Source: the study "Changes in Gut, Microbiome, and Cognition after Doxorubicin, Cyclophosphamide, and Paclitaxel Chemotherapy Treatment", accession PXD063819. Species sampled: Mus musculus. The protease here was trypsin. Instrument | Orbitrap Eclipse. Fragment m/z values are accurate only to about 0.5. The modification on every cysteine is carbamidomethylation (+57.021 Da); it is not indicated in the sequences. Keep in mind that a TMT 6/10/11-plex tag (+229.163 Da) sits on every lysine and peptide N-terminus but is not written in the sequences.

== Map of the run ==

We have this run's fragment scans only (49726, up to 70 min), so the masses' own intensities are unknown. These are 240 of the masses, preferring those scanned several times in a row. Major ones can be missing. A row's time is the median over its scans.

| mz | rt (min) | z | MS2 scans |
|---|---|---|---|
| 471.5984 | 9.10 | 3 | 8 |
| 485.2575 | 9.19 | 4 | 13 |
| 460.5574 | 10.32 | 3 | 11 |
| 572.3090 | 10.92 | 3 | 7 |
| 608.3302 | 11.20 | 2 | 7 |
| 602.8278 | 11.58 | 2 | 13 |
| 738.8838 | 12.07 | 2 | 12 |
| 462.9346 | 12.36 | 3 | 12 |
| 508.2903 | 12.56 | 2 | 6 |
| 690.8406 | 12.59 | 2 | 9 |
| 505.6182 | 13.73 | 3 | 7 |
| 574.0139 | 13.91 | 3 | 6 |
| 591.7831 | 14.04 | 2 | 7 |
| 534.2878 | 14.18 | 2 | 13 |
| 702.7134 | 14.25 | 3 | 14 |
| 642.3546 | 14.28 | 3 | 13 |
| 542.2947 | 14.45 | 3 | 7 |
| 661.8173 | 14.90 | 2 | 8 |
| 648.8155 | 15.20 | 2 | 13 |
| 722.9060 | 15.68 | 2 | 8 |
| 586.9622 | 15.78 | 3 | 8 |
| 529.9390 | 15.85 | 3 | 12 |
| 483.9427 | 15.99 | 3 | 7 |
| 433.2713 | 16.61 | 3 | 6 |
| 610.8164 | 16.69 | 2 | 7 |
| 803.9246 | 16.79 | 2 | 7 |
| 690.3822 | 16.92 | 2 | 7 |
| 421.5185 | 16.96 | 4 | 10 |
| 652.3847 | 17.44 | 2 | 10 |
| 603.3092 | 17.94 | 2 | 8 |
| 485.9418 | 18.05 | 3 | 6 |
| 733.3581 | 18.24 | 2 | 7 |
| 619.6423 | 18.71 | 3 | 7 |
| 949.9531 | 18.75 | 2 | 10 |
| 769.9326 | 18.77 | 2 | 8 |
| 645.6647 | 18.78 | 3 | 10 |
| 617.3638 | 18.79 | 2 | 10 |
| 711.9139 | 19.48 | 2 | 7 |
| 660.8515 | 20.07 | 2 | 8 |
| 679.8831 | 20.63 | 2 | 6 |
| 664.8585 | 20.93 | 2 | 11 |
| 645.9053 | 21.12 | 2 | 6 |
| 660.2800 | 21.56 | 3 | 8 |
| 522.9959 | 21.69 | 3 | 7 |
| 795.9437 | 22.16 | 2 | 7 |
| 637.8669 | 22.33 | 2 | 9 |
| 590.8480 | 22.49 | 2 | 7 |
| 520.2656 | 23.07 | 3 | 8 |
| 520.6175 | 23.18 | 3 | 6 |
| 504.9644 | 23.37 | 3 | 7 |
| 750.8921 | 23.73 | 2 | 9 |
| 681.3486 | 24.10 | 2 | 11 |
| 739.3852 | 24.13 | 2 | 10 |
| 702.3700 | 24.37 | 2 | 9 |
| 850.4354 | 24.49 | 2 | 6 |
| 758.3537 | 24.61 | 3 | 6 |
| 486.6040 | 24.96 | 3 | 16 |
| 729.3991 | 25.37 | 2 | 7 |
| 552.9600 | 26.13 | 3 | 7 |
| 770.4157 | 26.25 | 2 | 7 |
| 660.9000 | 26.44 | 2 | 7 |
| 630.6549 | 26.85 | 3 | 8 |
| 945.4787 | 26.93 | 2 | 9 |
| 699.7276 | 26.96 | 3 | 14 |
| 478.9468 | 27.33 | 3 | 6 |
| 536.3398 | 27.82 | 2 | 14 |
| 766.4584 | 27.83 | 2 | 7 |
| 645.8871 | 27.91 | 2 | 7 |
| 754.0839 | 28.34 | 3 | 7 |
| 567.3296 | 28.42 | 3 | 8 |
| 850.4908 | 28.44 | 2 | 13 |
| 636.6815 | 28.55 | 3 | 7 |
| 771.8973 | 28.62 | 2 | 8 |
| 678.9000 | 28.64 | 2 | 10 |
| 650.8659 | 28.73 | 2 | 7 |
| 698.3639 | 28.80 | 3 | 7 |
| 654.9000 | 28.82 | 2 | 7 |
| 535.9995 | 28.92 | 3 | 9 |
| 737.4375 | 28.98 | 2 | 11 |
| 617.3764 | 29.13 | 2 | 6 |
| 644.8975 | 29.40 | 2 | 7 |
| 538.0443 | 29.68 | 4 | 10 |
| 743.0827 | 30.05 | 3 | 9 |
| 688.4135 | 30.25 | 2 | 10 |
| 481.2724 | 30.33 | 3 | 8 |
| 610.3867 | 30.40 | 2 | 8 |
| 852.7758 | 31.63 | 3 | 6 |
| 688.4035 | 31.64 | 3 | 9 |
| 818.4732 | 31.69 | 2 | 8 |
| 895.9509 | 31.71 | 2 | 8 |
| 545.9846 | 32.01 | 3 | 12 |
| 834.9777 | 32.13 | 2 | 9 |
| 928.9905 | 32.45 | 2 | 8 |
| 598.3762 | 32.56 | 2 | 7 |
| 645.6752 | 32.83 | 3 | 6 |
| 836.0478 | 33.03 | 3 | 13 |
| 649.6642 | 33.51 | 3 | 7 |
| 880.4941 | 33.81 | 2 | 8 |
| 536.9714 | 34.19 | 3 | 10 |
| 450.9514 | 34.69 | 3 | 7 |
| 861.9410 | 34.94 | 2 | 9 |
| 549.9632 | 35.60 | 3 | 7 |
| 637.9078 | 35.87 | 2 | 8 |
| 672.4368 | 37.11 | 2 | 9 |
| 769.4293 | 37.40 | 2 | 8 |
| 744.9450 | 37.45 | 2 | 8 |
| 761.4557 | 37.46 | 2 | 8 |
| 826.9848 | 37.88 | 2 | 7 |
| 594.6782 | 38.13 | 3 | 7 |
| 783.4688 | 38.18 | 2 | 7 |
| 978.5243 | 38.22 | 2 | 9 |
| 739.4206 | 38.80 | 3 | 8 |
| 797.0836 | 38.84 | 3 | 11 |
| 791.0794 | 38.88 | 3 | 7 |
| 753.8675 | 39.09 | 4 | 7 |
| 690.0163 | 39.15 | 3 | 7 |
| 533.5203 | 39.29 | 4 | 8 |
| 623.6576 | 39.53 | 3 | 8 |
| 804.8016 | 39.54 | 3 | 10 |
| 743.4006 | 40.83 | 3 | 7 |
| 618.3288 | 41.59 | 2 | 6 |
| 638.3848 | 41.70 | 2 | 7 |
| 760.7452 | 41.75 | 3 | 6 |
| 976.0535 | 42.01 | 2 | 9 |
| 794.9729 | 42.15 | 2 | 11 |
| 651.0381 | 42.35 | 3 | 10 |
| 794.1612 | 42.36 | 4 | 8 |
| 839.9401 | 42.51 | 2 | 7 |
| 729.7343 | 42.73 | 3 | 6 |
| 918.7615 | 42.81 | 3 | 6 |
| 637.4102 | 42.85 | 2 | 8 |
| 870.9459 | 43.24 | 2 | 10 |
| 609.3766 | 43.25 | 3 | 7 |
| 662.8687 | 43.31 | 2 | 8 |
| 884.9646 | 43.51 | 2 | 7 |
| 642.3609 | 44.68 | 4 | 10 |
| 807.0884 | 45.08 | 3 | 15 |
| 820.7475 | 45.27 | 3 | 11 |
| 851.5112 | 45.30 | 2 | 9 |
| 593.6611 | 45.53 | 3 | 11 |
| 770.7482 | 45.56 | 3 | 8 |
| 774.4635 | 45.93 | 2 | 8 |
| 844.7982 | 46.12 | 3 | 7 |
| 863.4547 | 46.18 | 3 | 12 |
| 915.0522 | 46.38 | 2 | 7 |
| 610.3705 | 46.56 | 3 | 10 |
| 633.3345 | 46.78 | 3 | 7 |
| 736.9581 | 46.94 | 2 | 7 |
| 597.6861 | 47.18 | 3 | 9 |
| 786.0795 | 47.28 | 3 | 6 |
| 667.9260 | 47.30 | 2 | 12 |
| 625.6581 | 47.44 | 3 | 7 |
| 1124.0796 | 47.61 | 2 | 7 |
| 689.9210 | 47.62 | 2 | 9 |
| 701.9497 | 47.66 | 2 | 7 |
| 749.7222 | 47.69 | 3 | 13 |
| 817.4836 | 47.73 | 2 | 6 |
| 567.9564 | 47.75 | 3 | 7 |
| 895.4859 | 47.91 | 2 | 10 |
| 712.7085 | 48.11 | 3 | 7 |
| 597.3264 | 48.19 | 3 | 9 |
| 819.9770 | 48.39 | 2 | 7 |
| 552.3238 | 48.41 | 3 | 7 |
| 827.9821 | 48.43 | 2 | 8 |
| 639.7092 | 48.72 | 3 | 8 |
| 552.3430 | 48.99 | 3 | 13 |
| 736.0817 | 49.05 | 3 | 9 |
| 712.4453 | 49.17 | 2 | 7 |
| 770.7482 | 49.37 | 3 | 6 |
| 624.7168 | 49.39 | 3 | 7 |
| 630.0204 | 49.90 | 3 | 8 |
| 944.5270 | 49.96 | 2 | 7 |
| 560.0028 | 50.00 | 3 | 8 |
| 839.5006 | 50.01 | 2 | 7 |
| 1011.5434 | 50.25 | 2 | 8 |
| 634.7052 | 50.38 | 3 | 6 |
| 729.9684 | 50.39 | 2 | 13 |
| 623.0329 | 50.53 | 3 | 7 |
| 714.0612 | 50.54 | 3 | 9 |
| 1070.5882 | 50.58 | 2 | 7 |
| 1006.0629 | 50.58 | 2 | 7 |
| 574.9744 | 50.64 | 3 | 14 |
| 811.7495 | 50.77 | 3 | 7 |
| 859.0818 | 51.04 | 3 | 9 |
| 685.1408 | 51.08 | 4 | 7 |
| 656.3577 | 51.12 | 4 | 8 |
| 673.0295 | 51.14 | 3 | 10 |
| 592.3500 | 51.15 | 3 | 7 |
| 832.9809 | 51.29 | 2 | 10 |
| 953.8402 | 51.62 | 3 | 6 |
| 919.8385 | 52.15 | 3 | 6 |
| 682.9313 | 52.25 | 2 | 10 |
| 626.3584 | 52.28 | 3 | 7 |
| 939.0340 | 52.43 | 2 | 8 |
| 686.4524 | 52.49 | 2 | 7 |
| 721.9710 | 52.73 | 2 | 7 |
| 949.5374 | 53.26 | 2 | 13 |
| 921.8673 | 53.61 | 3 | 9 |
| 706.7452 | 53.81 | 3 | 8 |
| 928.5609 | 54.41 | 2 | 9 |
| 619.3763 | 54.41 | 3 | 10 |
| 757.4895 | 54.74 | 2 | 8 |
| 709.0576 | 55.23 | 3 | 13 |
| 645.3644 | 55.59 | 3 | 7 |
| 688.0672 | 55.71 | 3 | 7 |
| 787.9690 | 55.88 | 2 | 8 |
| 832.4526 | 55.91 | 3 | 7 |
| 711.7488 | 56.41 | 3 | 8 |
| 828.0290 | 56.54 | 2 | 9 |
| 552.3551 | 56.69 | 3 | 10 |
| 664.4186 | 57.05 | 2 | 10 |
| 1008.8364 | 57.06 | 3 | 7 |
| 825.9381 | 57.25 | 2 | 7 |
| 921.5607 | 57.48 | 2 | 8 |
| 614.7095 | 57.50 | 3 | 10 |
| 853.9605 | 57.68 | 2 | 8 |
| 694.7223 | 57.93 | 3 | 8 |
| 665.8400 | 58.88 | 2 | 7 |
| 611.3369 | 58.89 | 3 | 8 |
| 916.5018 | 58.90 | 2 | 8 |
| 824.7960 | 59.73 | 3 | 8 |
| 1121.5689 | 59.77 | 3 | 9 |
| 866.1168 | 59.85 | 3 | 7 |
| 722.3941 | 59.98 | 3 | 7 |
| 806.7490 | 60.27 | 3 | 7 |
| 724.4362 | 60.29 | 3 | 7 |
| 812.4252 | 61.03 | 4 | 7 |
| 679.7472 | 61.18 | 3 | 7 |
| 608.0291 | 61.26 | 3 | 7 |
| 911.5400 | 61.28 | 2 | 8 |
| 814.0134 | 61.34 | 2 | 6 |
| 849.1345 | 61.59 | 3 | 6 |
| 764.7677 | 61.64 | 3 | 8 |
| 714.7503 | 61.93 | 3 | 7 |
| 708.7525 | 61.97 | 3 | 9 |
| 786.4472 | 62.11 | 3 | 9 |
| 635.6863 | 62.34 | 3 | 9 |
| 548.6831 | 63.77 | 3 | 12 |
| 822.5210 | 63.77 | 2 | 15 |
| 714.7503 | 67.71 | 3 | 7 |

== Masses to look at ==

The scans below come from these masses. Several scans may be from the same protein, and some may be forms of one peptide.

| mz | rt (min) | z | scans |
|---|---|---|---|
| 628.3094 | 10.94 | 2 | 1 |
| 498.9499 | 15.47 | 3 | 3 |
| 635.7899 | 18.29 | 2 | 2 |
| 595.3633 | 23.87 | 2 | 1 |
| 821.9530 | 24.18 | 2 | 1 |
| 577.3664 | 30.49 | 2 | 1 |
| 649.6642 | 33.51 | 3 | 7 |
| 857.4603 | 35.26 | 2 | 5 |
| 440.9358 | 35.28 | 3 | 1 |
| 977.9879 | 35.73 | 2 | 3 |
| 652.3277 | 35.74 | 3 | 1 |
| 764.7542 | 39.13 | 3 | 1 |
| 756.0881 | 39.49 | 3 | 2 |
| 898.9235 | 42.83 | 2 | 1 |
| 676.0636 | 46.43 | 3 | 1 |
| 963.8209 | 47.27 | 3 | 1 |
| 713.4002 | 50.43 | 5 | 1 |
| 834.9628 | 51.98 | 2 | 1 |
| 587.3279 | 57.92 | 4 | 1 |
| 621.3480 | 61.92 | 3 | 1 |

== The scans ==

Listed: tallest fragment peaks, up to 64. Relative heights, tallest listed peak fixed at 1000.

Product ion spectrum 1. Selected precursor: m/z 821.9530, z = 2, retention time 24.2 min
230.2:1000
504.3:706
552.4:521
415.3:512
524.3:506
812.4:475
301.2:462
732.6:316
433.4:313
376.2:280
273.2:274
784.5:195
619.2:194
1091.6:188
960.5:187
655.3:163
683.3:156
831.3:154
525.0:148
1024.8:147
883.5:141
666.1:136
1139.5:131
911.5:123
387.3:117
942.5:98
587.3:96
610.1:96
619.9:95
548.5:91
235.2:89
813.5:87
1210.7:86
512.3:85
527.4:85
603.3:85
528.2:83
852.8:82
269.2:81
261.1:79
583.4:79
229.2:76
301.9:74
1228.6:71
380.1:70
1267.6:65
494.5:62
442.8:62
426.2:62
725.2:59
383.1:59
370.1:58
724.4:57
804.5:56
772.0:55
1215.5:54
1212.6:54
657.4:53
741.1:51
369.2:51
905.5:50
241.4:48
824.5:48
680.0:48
Match: ANHMEVLDAGK
Confidence: almost certain
Close rivals: nothing close
Fragment annotation: 376.2 = y1 | 433.4 = y2 | 504.3 = y3 | 732.6 = y5 | 960.5 = y7 | 1091.6 = y8 | 1228.6 = y9 | 301.2 = b1 | 415.3 = b2 | 552.4 = b3 | 683.3 = b4 | 812.4 = b5 | 911.5 = b6 | 1139.5 = b8 | 1267.6 = b10 | 942.5 = y7-18 | 273.2 = a1 | 387.3 = a2 | 524.3 = a3 | 655.3 = a4 | 883.5 = a6 | 1210.7 = b9 or y9-18 | 813.5 = b5 isotope

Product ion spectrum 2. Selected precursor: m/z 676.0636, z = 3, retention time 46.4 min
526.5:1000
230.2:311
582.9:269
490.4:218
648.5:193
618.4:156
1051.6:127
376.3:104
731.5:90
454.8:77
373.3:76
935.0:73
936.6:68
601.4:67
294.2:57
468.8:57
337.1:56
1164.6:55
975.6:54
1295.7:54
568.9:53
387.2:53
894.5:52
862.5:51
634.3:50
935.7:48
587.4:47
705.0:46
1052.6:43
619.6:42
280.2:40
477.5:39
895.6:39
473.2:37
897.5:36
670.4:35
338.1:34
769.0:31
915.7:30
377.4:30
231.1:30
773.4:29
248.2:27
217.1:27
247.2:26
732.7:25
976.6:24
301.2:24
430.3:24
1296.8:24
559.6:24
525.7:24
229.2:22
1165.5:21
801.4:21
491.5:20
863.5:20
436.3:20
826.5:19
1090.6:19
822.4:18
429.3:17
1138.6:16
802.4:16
Match: KWYDLMIQNK
Confidence: almost certain
Close rivals: nothing close
Fragment annotation: 376.3 = y1 | 490.4 = y2 | 618.4 = y3 | 731.5 = y4 | 862.5 = y5 | 975.6 = y6 | 1090.6 = y7 | 587.4 = b1 | 294.2 = b1^2 | 387.2 = b2^2 | 936.6 = b3 | 468.8 = b3^2 | 1051.6 = b4 | 526.5 = b4^2 | 1164.6 = b5 | 582.9 = b5^2 | 1295.7 = b6 | 648.5 = b6^2 | 705.0 = b7^2 | 769.0 = b8^2 | 601.4 = y3-17 | 377.4 = y1 isotope | 491.5 = y2 isotope | 619.6 = y3 isotope | 863.5 = y5 isotope | 976.6 = y6 isotope | 1052.6 = b4 isotope | 1165.5 = b5 isotope | 1296.8 = b6 isotope

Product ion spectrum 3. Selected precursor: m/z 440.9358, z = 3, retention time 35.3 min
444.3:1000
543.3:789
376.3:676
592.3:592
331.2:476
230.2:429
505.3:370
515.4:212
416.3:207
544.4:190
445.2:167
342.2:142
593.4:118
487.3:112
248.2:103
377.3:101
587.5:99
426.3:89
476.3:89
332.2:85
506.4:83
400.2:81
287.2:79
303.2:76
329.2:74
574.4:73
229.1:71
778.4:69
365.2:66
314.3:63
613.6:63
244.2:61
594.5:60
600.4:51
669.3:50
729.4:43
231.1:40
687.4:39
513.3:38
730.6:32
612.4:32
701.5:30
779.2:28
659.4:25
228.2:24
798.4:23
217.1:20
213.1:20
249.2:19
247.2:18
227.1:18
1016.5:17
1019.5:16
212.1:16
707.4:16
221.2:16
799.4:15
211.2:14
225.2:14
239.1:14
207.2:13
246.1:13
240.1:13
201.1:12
Match: TLVWSEK
Confidence: almost certain
Close rivals: nothing close
Fragment annotation: 376.3 = y1 | 505.3 = y2 | 592.3 = y3 | 778.4 = y4 | 331.2 = b1 | 444.3 = b2 | 543.3 = b3 | 729.4 = b4 | 365.2 = b4^2 | 574.4 = y3-18 | 426.3 = b2-18 | 798.4 = b5-18 | 303.2 = a1 | 416.3 = a2 | 515.4 = a3 | 400.2 = b5-18^2 or b5-17^2 | 377.3 = y1 isotope | 445.2 = b2 isotope | 506.4 = y2 isotope | 544.4 = b3 isotope | 593.4 = y3 isotope | 779.2 = y4 isotope

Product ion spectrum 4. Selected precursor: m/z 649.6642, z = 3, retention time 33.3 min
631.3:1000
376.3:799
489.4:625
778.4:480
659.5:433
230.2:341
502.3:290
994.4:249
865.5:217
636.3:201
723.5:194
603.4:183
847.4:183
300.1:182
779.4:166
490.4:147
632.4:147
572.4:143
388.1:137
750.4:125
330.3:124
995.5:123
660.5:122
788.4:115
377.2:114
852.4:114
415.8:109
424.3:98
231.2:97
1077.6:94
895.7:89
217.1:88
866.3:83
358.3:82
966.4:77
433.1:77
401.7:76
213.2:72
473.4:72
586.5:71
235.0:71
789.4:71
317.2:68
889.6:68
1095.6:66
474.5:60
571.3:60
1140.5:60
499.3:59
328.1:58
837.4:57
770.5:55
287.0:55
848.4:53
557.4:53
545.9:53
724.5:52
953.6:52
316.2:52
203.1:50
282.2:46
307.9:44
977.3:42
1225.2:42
Match: SANEFSETESM[Oxidation]LK
Confidence: almost certain
Close rivals: nothing close
Fragment annotation: 376.3 = y1 | 489.4 = y2 | 636.3 = y3 | 723.5 = y4 | 852.4 = y5 | 953.6 = y6 | 317.2 = b1 | 502.3 = b3 | 631.3 = b4 | 778.4 = b5 | 865.5 = b6 | 994.4 = b7 | 1095.6 = b8 | 358.3 = y1-18 | 847.4 = b6-18 | 424.3 = b6-18^2 | 750.4 = a5 | 377.2 = y1 isotope | 490.4 = y2 isotope | 632.4 = b4 isotope | 724.5 = y4 isotope | 779.4 = b5 isotope | 866.3 = b6 isotope | 995.5 = b7 isotope

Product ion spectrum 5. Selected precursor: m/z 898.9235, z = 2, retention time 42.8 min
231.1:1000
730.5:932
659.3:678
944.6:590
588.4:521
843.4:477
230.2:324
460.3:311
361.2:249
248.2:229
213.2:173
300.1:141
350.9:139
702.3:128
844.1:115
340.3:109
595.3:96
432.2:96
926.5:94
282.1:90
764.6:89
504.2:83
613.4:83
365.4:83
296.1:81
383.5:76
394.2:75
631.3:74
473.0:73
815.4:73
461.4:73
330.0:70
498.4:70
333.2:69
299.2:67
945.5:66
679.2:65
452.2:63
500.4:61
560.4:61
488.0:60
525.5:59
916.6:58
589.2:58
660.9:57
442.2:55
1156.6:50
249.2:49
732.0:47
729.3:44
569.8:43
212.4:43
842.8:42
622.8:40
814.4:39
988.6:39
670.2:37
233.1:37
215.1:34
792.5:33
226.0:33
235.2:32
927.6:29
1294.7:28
Match: MVQAALTPDSCYPD
Confidence: almost certain
Close rivals: nothing close
Fragment annotation: 231.1 = y2 | 394.2 = y3 | 361.2 = b1 | 460.3 = b2 | 588.4 = b3 | 659.3 = b4 | 730.5 = b5 | 843.4 = b6 | 944.6 = b7 | 1156.6 = b9 | 213.2 = y2-18 | 442.2 = b2-18 | 926.5 = b7-18 | 333.2 = a1 | 432.2 = a2 | 560.4 = a3 | 631.3 = a4 | 702.3 = a5 | 815.4 = a6 | 916.6 = a7 | 461.4 = b2 isotope | 589.2 = b3 isotope | 945.5 = b7 isotope

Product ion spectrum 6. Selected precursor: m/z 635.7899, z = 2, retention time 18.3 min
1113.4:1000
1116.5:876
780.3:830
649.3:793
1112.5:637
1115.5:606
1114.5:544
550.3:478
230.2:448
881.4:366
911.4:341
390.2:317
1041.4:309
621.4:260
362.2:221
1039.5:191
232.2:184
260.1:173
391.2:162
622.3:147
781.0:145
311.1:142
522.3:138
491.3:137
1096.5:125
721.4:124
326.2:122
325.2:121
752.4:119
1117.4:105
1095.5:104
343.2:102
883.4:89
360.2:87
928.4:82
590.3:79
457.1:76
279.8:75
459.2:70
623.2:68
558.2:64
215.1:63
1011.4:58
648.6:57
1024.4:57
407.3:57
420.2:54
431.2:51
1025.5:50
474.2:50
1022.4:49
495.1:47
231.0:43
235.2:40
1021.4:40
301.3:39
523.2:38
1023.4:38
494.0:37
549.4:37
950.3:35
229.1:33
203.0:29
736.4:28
Match: CCVMMQGR
Confidence: almost certain
Close rivals: nothing close
Fragment annotation: 232.2 = y2 | 360.2 = y3 | 491.3 = y4 | 622.3 = y5 | 721.4 = y6 | 881.4 = y7 | 390.2 = b1 | 550.3 = b2 | 649.3 = b3 | 780.3 = b4 | 911.4 = b5 | 1039.5 = b6 | 1096.5 = b7 | 215.1 = y2-17 | 343.2 = y3-17 | 474.2 = y4-17 | 1021.4 = b6-18 | 1022.4 = b6-17 | 362.2 = a1 | 522.3 = a2 | 621.4 = a3 | 752.4 = a4 | 883.4 = a5 | 623.2 = y5 isotope | 1023.4 = b6-17 isotope

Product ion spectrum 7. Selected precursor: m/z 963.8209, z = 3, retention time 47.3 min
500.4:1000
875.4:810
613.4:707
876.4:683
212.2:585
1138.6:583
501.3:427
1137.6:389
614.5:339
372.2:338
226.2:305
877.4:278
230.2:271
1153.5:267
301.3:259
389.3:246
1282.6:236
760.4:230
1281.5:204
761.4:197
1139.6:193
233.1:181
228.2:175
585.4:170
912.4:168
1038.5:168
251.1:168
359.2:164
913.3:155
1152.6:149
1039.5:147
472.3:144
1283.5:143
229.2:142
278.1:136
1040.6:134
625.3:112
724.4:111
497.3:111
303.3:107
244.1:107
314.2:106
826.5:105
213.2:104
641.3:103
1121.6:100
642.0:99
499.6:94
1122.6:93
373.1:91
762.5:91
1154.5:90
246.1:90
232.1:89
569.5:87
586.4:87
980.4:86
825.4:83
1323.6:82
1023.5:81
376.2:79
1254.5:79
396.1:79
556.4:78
Match: AAQIFDYNEIPNFPQSTVQGHAGR
Confidence: almost certain
Close rivals: nothing close
Fragment annotation: 232.1 = y2 | 303.3 = y3 | 497.3 = y5 | 625.3 = y6 | 724.4 = y7 | 825.4 = y8 | 912.4 = y9 | 1040.6 = y10 | 1137.6 = y11 | 569.5 = y11^2 | 499.6 = y14^3 | 301.3 = b1 | 372.2 = b2 | 500.4 = b3 | 613.4 = b4 | 760.4 = b5 | 875.4 = b6 | 1038.5 = b7 | 1152.6 = b8 | 1281.5 = b9 | 1023.5 = y10-17 | 472.3 = a3 | 585.4 = a4 | 373.1 = b2 isotope | 501.3 = b3 isotope | 614.5 = b4 isotope

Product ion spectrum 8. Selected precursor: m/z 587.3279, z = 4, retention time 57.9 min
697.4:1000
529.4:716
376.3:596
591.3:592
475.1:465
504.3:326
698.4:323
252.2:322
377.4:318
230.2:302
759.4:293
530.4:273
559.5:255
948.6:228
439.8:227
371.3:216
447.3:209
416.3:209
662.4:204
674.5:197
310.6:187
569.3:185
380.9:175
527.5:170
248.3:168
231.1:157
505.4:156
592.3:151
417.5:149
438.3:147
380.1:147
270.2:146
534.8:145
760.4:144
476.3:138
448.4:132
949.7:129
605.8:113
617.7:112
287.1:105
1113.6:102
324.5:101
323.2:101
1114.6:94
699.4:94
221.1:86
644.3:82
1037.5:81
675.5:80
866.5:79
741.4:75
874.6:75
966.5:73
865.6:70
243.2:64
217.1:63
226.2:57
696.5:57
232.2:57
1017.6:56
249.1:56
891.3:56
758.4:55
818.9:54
Match: WLPAPATFPVYDPASGAK
Confidence: almost certain
Close rivals: nothing close
Fragment annotation: 376.3 = y1 | 447.3 = y2 | 504.3 = y3 | 591.3 = y4 | 662.4 = y5 | 759.4 = y6 | 874.6 = y7 | 1037.5 = y8 | 569.3 = y9^2 | 617.7 = y10^2 | 416.3 = b1 | 529.4 = b2 | 697.4 = b4 | 865.6 = b6 | 966.5 = b7 | 1113.6 = b8 | 605.8 = b9^2 | 948.6 = b7-18 | 530.4 = b2 isotope | 592.3 = y4 isotope | 698.4 = b4 isotope | 760.4 = y6 isotope | 949.7 = b7-18 isotope

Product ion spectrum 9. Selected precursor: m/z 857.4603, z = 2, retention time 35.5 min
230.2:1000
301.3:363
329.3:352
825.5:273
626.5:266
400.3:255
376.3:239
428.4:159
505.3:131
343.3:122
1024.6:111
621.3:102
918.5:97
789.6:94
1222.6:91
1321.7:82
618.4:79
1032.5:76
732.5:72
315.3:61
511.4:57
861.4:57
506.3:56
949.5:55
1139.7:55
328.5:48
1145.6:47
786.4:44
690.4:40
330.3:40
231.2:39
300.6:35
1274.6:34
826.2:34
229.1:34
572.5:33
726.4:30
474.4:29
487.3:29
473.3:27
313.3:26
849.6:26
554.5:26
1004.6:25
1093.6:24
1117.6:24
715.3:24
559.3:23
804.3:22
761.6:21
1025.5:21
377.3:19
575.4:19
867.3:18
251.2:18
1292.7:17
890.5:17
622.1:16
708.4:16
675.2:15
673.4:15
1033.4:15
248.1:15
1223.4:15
Match: VVM[Oxidation]DYENLEK
Confidence: almost certain
Close rivals: nothing close
Fragment annotation: 376.3 = y1 | 505.3 = y2 | 618.4 = y3 | 732.5 = y4 | 861.4 = y5 | 1024.6 = y6 | 1139.7 = y7 | 329.3 = b1 | 428.4 = b2 | 575.4 = b3 | 690.4 = b4 | 487.3 = y2-18 | 1321.7 = b9-17 | 301.3 = a1 | 400.3 = a2 | 825.5 = a5 | 377.3 = y1 isotope | 506.3 = y2 isotope | 1025.5 = y6 isotope

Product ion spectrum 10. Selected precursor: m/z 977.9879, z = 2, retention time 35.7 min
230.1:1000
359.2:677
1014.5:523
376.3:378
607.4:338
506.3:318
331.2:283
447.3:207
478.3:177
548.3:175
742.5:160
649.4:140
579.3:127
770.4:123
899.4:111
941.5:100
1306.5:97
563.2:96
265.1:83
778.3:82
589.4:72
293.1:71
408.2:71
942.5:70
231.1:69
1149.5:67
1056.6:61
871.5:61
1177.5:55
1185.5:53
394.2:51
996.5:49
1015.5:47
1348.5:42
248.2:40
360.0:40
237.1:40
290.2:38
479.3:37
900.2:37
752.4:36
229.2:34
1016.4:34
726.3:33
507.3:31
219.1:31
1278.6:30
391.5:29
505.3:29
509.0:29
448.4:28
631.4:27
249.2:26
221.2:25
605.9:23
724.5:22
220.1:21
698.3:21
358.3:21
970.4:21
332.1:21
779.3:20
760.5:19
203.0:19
Match: EFTYEDYETTAK
Confidence: almost certain
Close rivals: nothing close
Fragment annotation: 376.3 = y1 | 447.3 = y2 | 548.3 = y3 | 649.4 = y4 | 778.3 = y5 | 941.5 = y6 | 1056.6 = y7 | 1185.5 = y8 | 359.2 = b1 | 506.3 = b2 | 607.4 = b3 | 770.4 = b4 | 899.4 = b5 | 1014.5 = b6 | 1177.5 = b7 | 1306.5 = b8 | 358.3 = y1-18 | 631.4 = y4-18 | 760.5 = y5-18 | 589.4 = b3-18 | 752.4 = b4-18 | 996.5 = b6-18 | 331.2 = a1 | 478.3 = a2 | 579.3 = a3 | 742.5 = a4 | 871.5 = a5 | 1149.5 = a7 | 1278.6 = a8 | 360.0 = b1 isotope | 448.4 = y2 isotope | 507.3 = b2 isotope | 779.3 = y5 isotope | 942.5 = y6 isotope | 1015.5 = b6 isotope

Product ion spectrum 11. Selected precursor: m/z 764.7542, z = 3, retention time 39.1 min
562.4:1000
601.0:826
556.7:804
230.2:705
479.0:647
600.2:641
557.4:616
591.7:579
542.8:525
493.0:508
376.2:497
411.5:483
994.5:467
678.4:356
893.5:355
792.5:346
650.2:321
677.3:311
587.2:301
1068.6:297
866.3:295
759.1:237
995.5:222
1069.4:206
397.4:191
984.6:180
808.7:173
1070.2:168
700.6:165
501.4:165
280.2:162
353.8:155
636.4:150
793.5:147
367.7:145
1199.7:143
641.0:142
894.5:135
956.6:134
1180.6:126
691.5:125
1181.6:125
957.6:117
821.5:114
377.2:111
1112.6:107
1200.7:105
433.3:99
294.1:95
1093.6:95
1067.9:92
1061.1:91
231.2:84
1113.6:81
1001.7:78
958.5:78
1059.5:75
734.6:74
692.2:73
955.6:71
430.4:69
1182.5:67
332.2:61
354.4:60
Match: KFSYQSVTTDDWK
Confidence: almost certain
Close rivals: nothing close
Fragment annotation: 376.2 = y1 | 562.4 = y2 | 677.3 = y3 | 792.5 = y4 | 893.5 = y5 | 994.5 = y6 | 1093.6 = y7 | 1180.6 = y8 | 294.1 = b1^2 | 734.6 = b2 | 367.7 = b2^2 | 821.5 = b3 | 411.5 = b3^2 | 984.6 = b4 | 493.0 = b4^2 | 1112.6 = b5 | 1199.7 = b6 | 600.2 = b6^2 | 650.2 = b7^2 | 700.6 = b8^2 | 808.7 = b10^2 | 866.3 = b11^2 | 641.0 = b7-18^2 | 691.5 = b8-18^2 | 956.6 = a4 | 759.1 = p-18^3 | 377.2 = y1 isotope | 793.5 = y4 isotope | 894.5 = y5 isotope | 995.5 = y6 isotope | 1113.6 = b5 isotope | 1200.7 = b6 isotope

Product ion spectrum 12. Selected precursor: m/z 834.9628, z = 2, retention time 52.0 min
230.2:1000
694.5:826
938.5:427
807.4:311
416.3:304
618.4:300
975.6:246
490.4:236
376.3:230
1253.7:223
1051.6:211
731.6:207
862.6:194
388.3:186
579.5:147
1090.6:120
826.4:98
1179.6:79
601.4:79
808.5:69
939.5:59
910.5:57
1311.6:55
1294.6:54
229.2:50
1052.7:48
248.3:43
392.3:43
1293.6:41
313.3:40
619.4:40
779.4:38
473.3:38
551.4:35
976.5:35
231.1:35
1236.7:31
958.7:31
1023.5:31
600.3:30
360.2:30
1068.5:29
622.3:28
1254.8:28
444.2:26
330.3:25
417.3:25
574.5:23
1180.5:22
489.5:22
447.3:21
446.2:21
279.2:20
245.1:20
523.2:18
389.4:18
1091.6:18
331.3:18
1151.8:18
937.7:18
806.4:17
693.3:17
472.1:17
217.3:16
Relative to scan 2, the neutral mass is about 357.26 Da lighter. Recurring here: that scan's y1, y2, y3, y4, y5, y6 and y7. Shifted by that mass: that scan's b3 to 579.5 (b2 here), b4 to 694.5 (b3 here), b5 to 807.4 (b4 here), b6 to 938.5 (b5 here).
Match: WYDLMIQNK
Confidence: almost certain
Close rivals: nothing close
Fragment annotation: 376.3 = y1 | 490.4 = y2 | 618.4 = y3 | 731.6 = y4 | 862.6 = y5 | 975.6 = y6 | 1090.6 = y7 | 1253.7 = y8 | 416.3 = b1 | 579.5 = b2 | 694.5 = b3 | 807.4 = b4 | 938.5 = b5 | 1051.6 = b6 | 1179.6 = b7 | 1293.6 = b8 | 473.3 = y2-17 | 600.3 = y3-18 | 601.4 = y3-17 | 1236.7 = y8-17 | 388.3 = a1 | 551.4 = a2 | 910.5 = a5 | 1023.5 = a6 | 417.3 = b1 isotope | 619.4 = y3 isotope | 808.5 = b4 isotope | 939.5 = b5 isotope | 976.5 = y6 isotope | 1052.7 = b6 isotope | 1091.6 = y7 isotope | 1180.5 = b7 isotope | 1254.8 = y8 isotope

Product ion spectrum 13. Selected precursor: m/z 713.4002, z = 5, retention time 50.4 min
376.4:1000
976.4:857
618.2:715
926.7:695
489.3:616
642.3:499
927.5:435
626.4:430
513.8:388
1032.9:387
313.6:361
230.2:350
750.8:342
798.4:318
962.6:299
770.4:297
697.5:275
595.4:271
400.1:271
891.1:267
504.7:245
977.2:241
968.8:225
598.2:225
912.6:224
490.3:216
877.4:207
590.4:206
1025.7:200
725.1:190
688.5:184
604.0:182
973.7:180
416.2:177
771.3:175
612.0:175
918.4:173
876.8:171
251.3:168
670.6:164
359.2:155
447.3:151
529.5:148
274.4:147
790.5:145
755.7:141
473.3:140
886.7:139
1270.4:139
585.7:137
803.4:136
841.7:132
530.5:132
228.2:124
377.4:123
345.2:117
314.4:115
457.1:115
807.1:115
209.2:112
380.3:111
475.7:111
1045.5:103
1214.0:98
Match: WLLQHTEYRPQVAVICGSGLGGLTAHLK
Confidence: almost certain
Close rivals: nothing close
Fragment annotation: 376.4 = y1 | 489.3 = y2 | 626.4 = y3 | 697.5 = y4 | 798.4 = y5 | 670.6 = y12^2 | 750.8 = y13^2 | 807.1 = y14^2 | 1214.0 = y21^2 | 416.2 = b1 | 642.3 = b3 | 770.4 = b4 | 841.7 = b11^2 | 891.1 = b12^2 | 926.7 = b13^2 | 976.4 = b14^2 | 1032.9 = b15^2 | 359.2 = y1-17 | 1025.7 = y8 or b26^3 | 377.4 = y1 isotope | 490.3 = y2 isotope | 771.3 = b4 isotope

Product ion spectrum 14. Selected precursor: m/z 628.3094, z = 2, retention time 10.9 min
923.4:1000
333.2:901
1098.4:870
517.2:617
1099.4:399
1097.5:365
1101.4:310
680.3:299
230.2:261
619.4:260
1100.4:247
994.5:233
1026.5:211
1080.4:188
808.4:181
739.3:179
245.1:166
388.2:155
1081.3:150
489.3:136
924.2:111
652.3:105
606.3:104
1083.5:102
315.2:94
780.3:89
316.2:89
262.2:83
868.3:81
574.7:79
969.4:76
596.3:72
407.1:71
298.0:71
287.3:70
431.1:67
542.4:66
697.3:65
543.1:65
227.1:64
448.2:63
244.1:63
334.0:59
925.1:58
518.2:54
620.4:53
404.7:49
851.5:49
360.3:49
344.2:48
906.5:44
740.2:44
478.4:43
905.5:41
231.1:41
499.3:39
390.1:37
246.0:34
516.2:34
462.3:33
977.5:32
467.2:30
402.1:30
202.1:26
Match: GTEYQDASR
Confidence: almost certain
Close rivals: nothing close
Fragment annotation: 262.2 = y2 | 333.2 = y3 | 448.2 = y4 | 739.3 = y6 | 868.3 = y7 | 969.4 = y8 | 287.3 = b1 | 388.2 = b2 | 517.2 = b3 | 680.3 = b4 | 808.4 = b5 | 923.4 = b6 | 994.5 = b7 | 244.1 = y2-18 | 245.1 = y2-17 | 315.2 = y3-18 | 431.1 = y4-17 | 499.3 = b3-18 | 906.5 = b6-17 | 977.5 = b7-17 | 360.3 = a2 | 489.3 = a3 | 652.3 = a4 | 619.4 = p-18^2 | 518.2 = b3 isotope | 740.2 = y6 isotope

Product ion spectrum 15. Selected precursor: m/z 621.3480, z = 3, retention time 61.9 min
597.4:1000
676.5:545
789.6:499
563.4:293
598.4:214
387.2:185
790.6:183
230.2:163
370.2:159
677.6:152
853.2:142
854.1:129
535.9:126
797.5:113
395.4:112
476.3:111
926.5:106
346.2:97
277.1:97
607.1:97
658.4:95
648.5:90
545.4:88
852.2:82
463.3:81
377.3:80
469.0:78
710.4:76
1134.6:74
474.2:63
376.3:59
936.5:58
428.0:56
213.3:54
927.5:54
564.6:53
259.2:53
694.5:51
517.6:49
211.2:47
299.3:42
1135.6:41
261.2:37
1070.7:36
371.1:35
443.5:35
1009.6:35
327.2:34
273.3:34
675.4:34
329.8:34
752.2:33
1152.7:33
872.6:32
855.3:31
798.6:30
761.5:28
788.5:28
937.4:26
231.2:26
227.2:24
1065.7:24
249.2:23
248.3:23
Match: FVSILM[Oxidation]ESIPLPDR
Confidence: almost certain
Close rivals: nothing close
Fragment annotation: 387.2 = y3 | 597.4 = y5 | 299.3 = y5^2 | 710.4 = y6 | 797.5 = y7 | 926.5 = y8 | 377.3 = b1 | 476.3 = b2 | 563.4 = b3 | 676.5 = b4 | 789.6 = b5 | 395.4 = b5^2 | 936.5 = b6 | 1065.7 = b7 | 1152.7 = b8 | 370.2 = y3-17 | 545.4 = b3-18 | 658.4 = b4-18 | 1134.6 = b8-18 | 648.5 = a4 | 761.5 = a5 | 371.1 = y3-17 isotope | 598.4 = y5 isotope | 677.6 = b4 isotope | 790.6 = b5 isotope | 798.6 = y7 isotope | 927.5 = y8 isotope | 937.4 = b6 isotope | 1135.6 = b8-18 isotope

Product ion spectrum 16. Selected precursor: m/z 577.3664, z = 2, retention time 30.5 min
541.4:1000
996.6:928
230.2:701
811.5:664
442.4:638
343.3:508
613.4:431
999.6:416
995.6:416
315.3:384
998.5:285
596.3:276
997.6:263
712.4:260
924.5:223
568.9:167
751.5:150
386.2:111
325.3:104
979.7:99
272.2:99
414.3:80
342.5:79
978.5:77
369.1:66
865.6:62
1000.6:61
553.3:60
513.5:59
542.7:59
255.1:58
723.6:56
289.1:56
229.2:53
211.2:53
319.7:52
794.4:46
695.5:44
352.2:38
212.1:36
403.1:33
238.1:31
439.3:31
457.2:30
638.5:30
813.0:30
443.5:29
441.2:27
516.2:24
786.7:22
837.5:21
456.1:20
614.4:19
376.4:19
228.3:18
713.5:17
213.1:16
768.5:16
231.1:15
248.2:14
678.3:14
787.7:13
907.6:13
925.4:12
Match: IVVPLNNR
Confidence: almost certain
Close rivals: nothing close
Fragment annotation: 289.1 = y2 | 403.1 = y3 | 613.4 = y5 | 712.4 = y6 | 811.5 = y7 | 343.3 = b1 | 442.4 = b2 | 541.4 = b3 | 638.5 = b4 | 751.5 = b5 | 865.6 = b6 | 979.7 = b7 | 272.2 = y2-17 | 386.2 = y3-17 | 596.3 = y5-17 | 695.5 = y6-17 | 794.4 = y7-17 | 315.3 = a1 | 414.3 = a2 | 513.5 = a3 | 723.6 = a5 | 443.5 = b2 isotope | 614.4 = y5 isotope | 713.5 = y6 isotope

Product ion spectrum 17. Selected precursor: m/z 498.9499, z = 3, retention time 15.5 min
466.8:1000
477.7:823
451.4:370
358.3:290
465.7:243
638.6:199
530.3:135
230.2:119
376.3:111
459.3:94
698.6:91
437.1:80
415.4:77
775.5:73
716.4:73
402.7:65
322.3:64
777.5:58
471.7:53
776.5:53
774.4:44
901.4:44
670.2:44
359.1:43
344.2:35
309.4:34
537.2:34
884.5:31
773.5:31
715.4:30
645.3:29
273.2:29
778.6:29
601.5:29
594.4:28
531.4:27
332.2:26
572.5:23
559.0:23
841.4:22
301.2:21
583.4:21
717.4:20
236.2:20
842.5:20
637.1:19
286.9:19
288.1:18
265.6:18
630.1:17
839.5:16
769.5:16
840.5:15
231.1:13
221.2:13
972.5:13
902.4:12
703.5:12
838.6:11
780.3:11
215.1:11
Match: GTAIRDM[Oxidation]EK
Confidence: less likely
Close rivals: RLTDADAM[Oxidation]K, less likely
Fragment annotation for the first candidate: 376.3 = y1 | 459.3 = b3 | 230.2 = b3^2 | 572.5 = b4 | 358.3 = y1-18 | 359.1 = y1-18 isotope

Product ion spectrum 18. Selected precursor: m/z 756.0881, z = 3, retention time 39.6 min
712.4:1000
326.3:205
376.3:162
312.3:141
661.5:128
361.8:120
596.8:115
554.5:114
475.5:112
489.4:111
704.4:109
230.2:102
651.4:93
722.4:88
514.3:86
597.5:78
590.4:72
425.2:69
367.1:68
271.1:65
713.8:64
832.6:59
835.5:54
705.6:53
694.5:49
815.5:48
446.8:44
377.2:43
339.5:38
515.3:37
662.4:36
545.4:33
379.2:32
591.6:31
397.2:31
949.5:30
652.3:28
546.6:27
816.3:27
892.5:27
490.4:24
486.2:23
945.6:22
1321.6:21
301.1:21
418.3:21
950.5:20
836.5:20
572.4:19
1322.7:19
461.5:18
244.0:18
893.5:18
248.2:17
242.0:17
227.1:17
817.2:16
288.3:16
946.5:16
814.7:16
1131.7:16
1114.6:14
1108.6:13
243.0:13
Match: HFHALGGWGELQNTIK
Confidence: almost certain
Close rivals: nothing close
Fragment annotation: 376.3 = y1 | 489.4 = y2 | 590.4 = y3 | 704.4 = y4 | 832.6 = y5 | 945.6 = y6 | 1131.7 = y8 | 367.1 = b1 | 514.3 = b2 | 651.4 = b3 | 326.3 = b3^2 | 722.4 = b4 | 361.8 = b4^2 | 835.5 = b5 | 418.3 = b5^2 | 892.5 = b6 | 446.8 = b6^2 | 949.5 = b7 | 475.5 = b7^2 | 596.8 = b9^2 | 1321.6 = b10 | 661.5 = b10^2 | 815.5 = y5-17 | 486.2 = a2 | 377.2 = y1 isotope | 490.4 = y2 isotope | 515.3 = b2 isotope | 591.6 = y3 isotope | 816.3 = y5-17 isotope | 836.5 = b5 isotope | 893.5 = b6 isotope | 946.5 = y6 isotope | 1322.7 = b10 isotope

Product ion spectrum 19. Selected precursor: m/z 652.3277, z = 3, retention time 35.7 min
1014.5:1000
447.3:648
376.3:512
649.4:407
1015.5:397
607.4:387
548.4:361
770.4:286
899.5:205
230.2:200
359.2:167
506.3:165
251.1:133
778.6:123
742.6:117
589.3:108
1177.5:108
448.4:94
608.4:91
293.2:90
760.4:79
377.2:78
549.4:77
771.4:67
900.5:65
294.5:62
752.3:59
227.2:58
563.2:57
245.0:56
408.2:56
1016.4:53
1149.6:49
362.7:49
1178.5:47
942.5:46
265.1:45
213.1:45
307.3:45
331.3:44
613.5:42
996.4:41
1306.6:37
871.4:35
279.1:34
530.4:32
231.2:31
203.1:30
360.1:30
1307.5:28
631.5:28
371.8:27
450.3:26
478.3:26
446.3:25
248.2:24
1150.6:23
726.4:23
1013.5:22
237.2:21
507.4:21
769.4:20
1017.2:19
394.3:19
Same neutral mass as scan 10, at another charge and at about the same time. The peaks in common include that scan's b6, b7, b8, y1, y2, y3, y4 and y5.
Match: EFTYEDYETTAK
Confidence: almost certain
Close rivals: nothing close
Fragment annotation: 376.3 = y1 | 447.3 = y2 | 548.4 = y3 | 649.4 = y4 | 778.6 = y5 | 359.2 = b1 | 506.3 = b2 | 607.4 = b3 | 770.4 = b4 | 899.5 = b5 | 1014.5 = b6 | 1177.5 = b7 | 1306.6 = b8 | 530.4 = y3-18 | 631.5 = y4-18 | 760.4 = y5-18 | 752.3 = b4-18 | 331.3 = a1 | 478.3 = a2 | 589.3 = b7^2 or b3-18 | 360.1 = b1 isotope | 377.2 = y1 isotope | 448.4 = y2 isotope | 507.4 = b2 isotope | 549.4 = y3 isotope | 608.4 = b3 isotope | 771.4 = b4 isotope | 900.5 = b5 isotope | 1015.5 = b6 isotope | 1178.5 = b7 isotope | 1307.5 = b8 isotope

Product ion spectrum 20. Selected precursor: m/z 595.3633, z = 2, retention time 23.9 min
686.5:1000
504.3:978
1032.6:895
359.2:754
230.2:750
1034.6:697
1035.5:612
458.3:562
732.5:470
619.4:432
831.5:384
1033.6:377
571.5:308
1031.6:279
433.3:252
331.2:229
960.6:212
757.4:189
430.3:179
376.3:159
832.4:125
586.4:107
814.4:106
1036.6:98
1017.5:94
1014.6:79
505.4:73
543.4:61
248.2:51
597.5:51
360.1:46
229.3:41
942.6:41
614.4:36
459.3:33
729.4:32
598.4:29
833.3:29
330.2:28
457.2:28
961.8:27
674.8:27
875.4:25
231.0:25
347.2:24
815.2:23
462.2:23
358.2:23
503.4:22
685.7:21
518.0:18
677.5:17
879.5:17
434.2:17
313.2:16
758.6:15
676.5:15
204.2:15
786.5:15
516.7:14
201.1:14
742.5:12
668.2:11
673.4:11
Relative to scan 1, this peptide measures about 453.18 Da lighter. Shared peaks include that scan's y1, y2, y3 and y5. Moved by the same mass: that scan's b5 to 359.2 (b1 here), b6 to 458.3 (b2 here), b8 to 686.5 (b4 here), b10 to 814.4 (b6 here).
Match: EVLDAGK
Confidence: almost certain
Close rivals: nothing close
Fragment annotation: 376.3 = y1 | 433.3 = y2 | 504.3 = y3 | 619.4 = y4 | 732.5 = y5 | 831.5 = y6 | 359.2 = b1 | 458.3 = b2 | 571.5 = b3 | 686.5 = b4 | 757.4 = b5 | 814.4 = b6 | 331.2 = a1 | 430.3 = a2 | 543.4 = a3 | 729.4 = a5 | 586.4 = p-18^2 | 360.1 = b1 isotope | 434.2 = y2 isotope | 459.3 = b2 isotope | 505.4 = y3 isotope | 832.4 = y6 isotope

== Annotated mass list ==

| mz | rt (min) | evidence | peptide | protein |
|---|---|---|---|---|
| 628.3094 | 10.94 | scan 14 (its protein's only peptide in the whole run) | GTEYQDASR | Slc30a10 (rests on one peptide) |
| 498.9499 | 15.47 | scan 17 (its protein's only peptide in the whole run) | GTAIRDM[Oxidation]EK (only a guess) | Uncharacterized protein (Q8CBH8), if the peptide is right (rests on one peptide) |
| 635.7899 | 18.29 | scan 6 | CCVMMQGR | Pnp |
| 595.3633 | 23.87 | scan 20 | EVLDAGK | Pnp |
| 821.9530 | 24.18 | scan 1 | ANHMEVLDAGK | Pnp |
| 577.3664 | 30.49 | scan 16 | IVVPLNNR | Jchain |
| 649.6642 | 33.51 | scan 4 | SANEFSETESM[Oxidation]LK | Lta4h |
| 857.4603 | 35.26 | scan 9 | VVM[Oxidation]DYENLEK | Pnp |
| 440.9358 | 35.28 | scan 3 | TLVWSEK | Lta4h |
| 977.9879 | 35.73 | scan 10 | EFTYEDYETTAK | Pnp |
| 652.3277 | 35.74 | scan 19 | EFTYEDYETTAK | Pnp |
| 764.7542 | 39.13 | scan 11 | KFSYQSVTTDDWK | Lta4h |
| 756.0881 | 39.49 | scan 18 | HFHALGGWGELQNTIK | Lta4h |
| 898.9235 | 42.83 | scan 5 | MVQAALTPDSCYPD | Jchain |
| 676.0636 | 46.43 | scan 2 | KWYDLMIQNK | Aldh5a1 |
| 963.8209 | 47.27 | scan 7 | AAQIFDYNEIPNFPQSTVQGHAGR | a variant or close relative of Pnp |
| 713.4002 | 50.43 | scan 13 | WLLQHTEYRPQVAVICGSGLGGLTAHLK | Pnp |
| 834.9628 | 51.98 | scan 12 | WYDLMIQNK | Aldh5a1 |
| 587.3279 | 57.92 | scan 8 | WLPAPATFPVYDPASGAK | Aldh5a1 |
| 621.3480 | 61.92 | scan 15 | FVSILM[Oxidation]ESIPLPDR | Pnp |

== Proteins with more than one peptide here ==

- Scans 1, 6, 7, 9, 10, 13, 15, 19 and 20: 8 peptides of Purine nucleoside phosphorylase (Pnp, P23492) or of its close relatives.
- Scans 2, 8 and 12: 3 peptides of Succinate-semialdehyde dehydrogenase, mitochondrial (Aldh5a1, Q8BWF0). These scans cover residues 57-74 and 114-123 of its 523 residues.
- Scans 3, 4, 11 and 18: 4 peptides of Leukotriene A-4 hydrolase (Lta4h, P24527). These scans cover residues 219-225, 231-243, 340-355 and 414-426 of its 611 residues.
- Scans 5 and 16: 2 peptides of Immunoglobulin J chain (Jchain, P01592). These scans cover residues 61-68 and 146-159 of its 159 residues.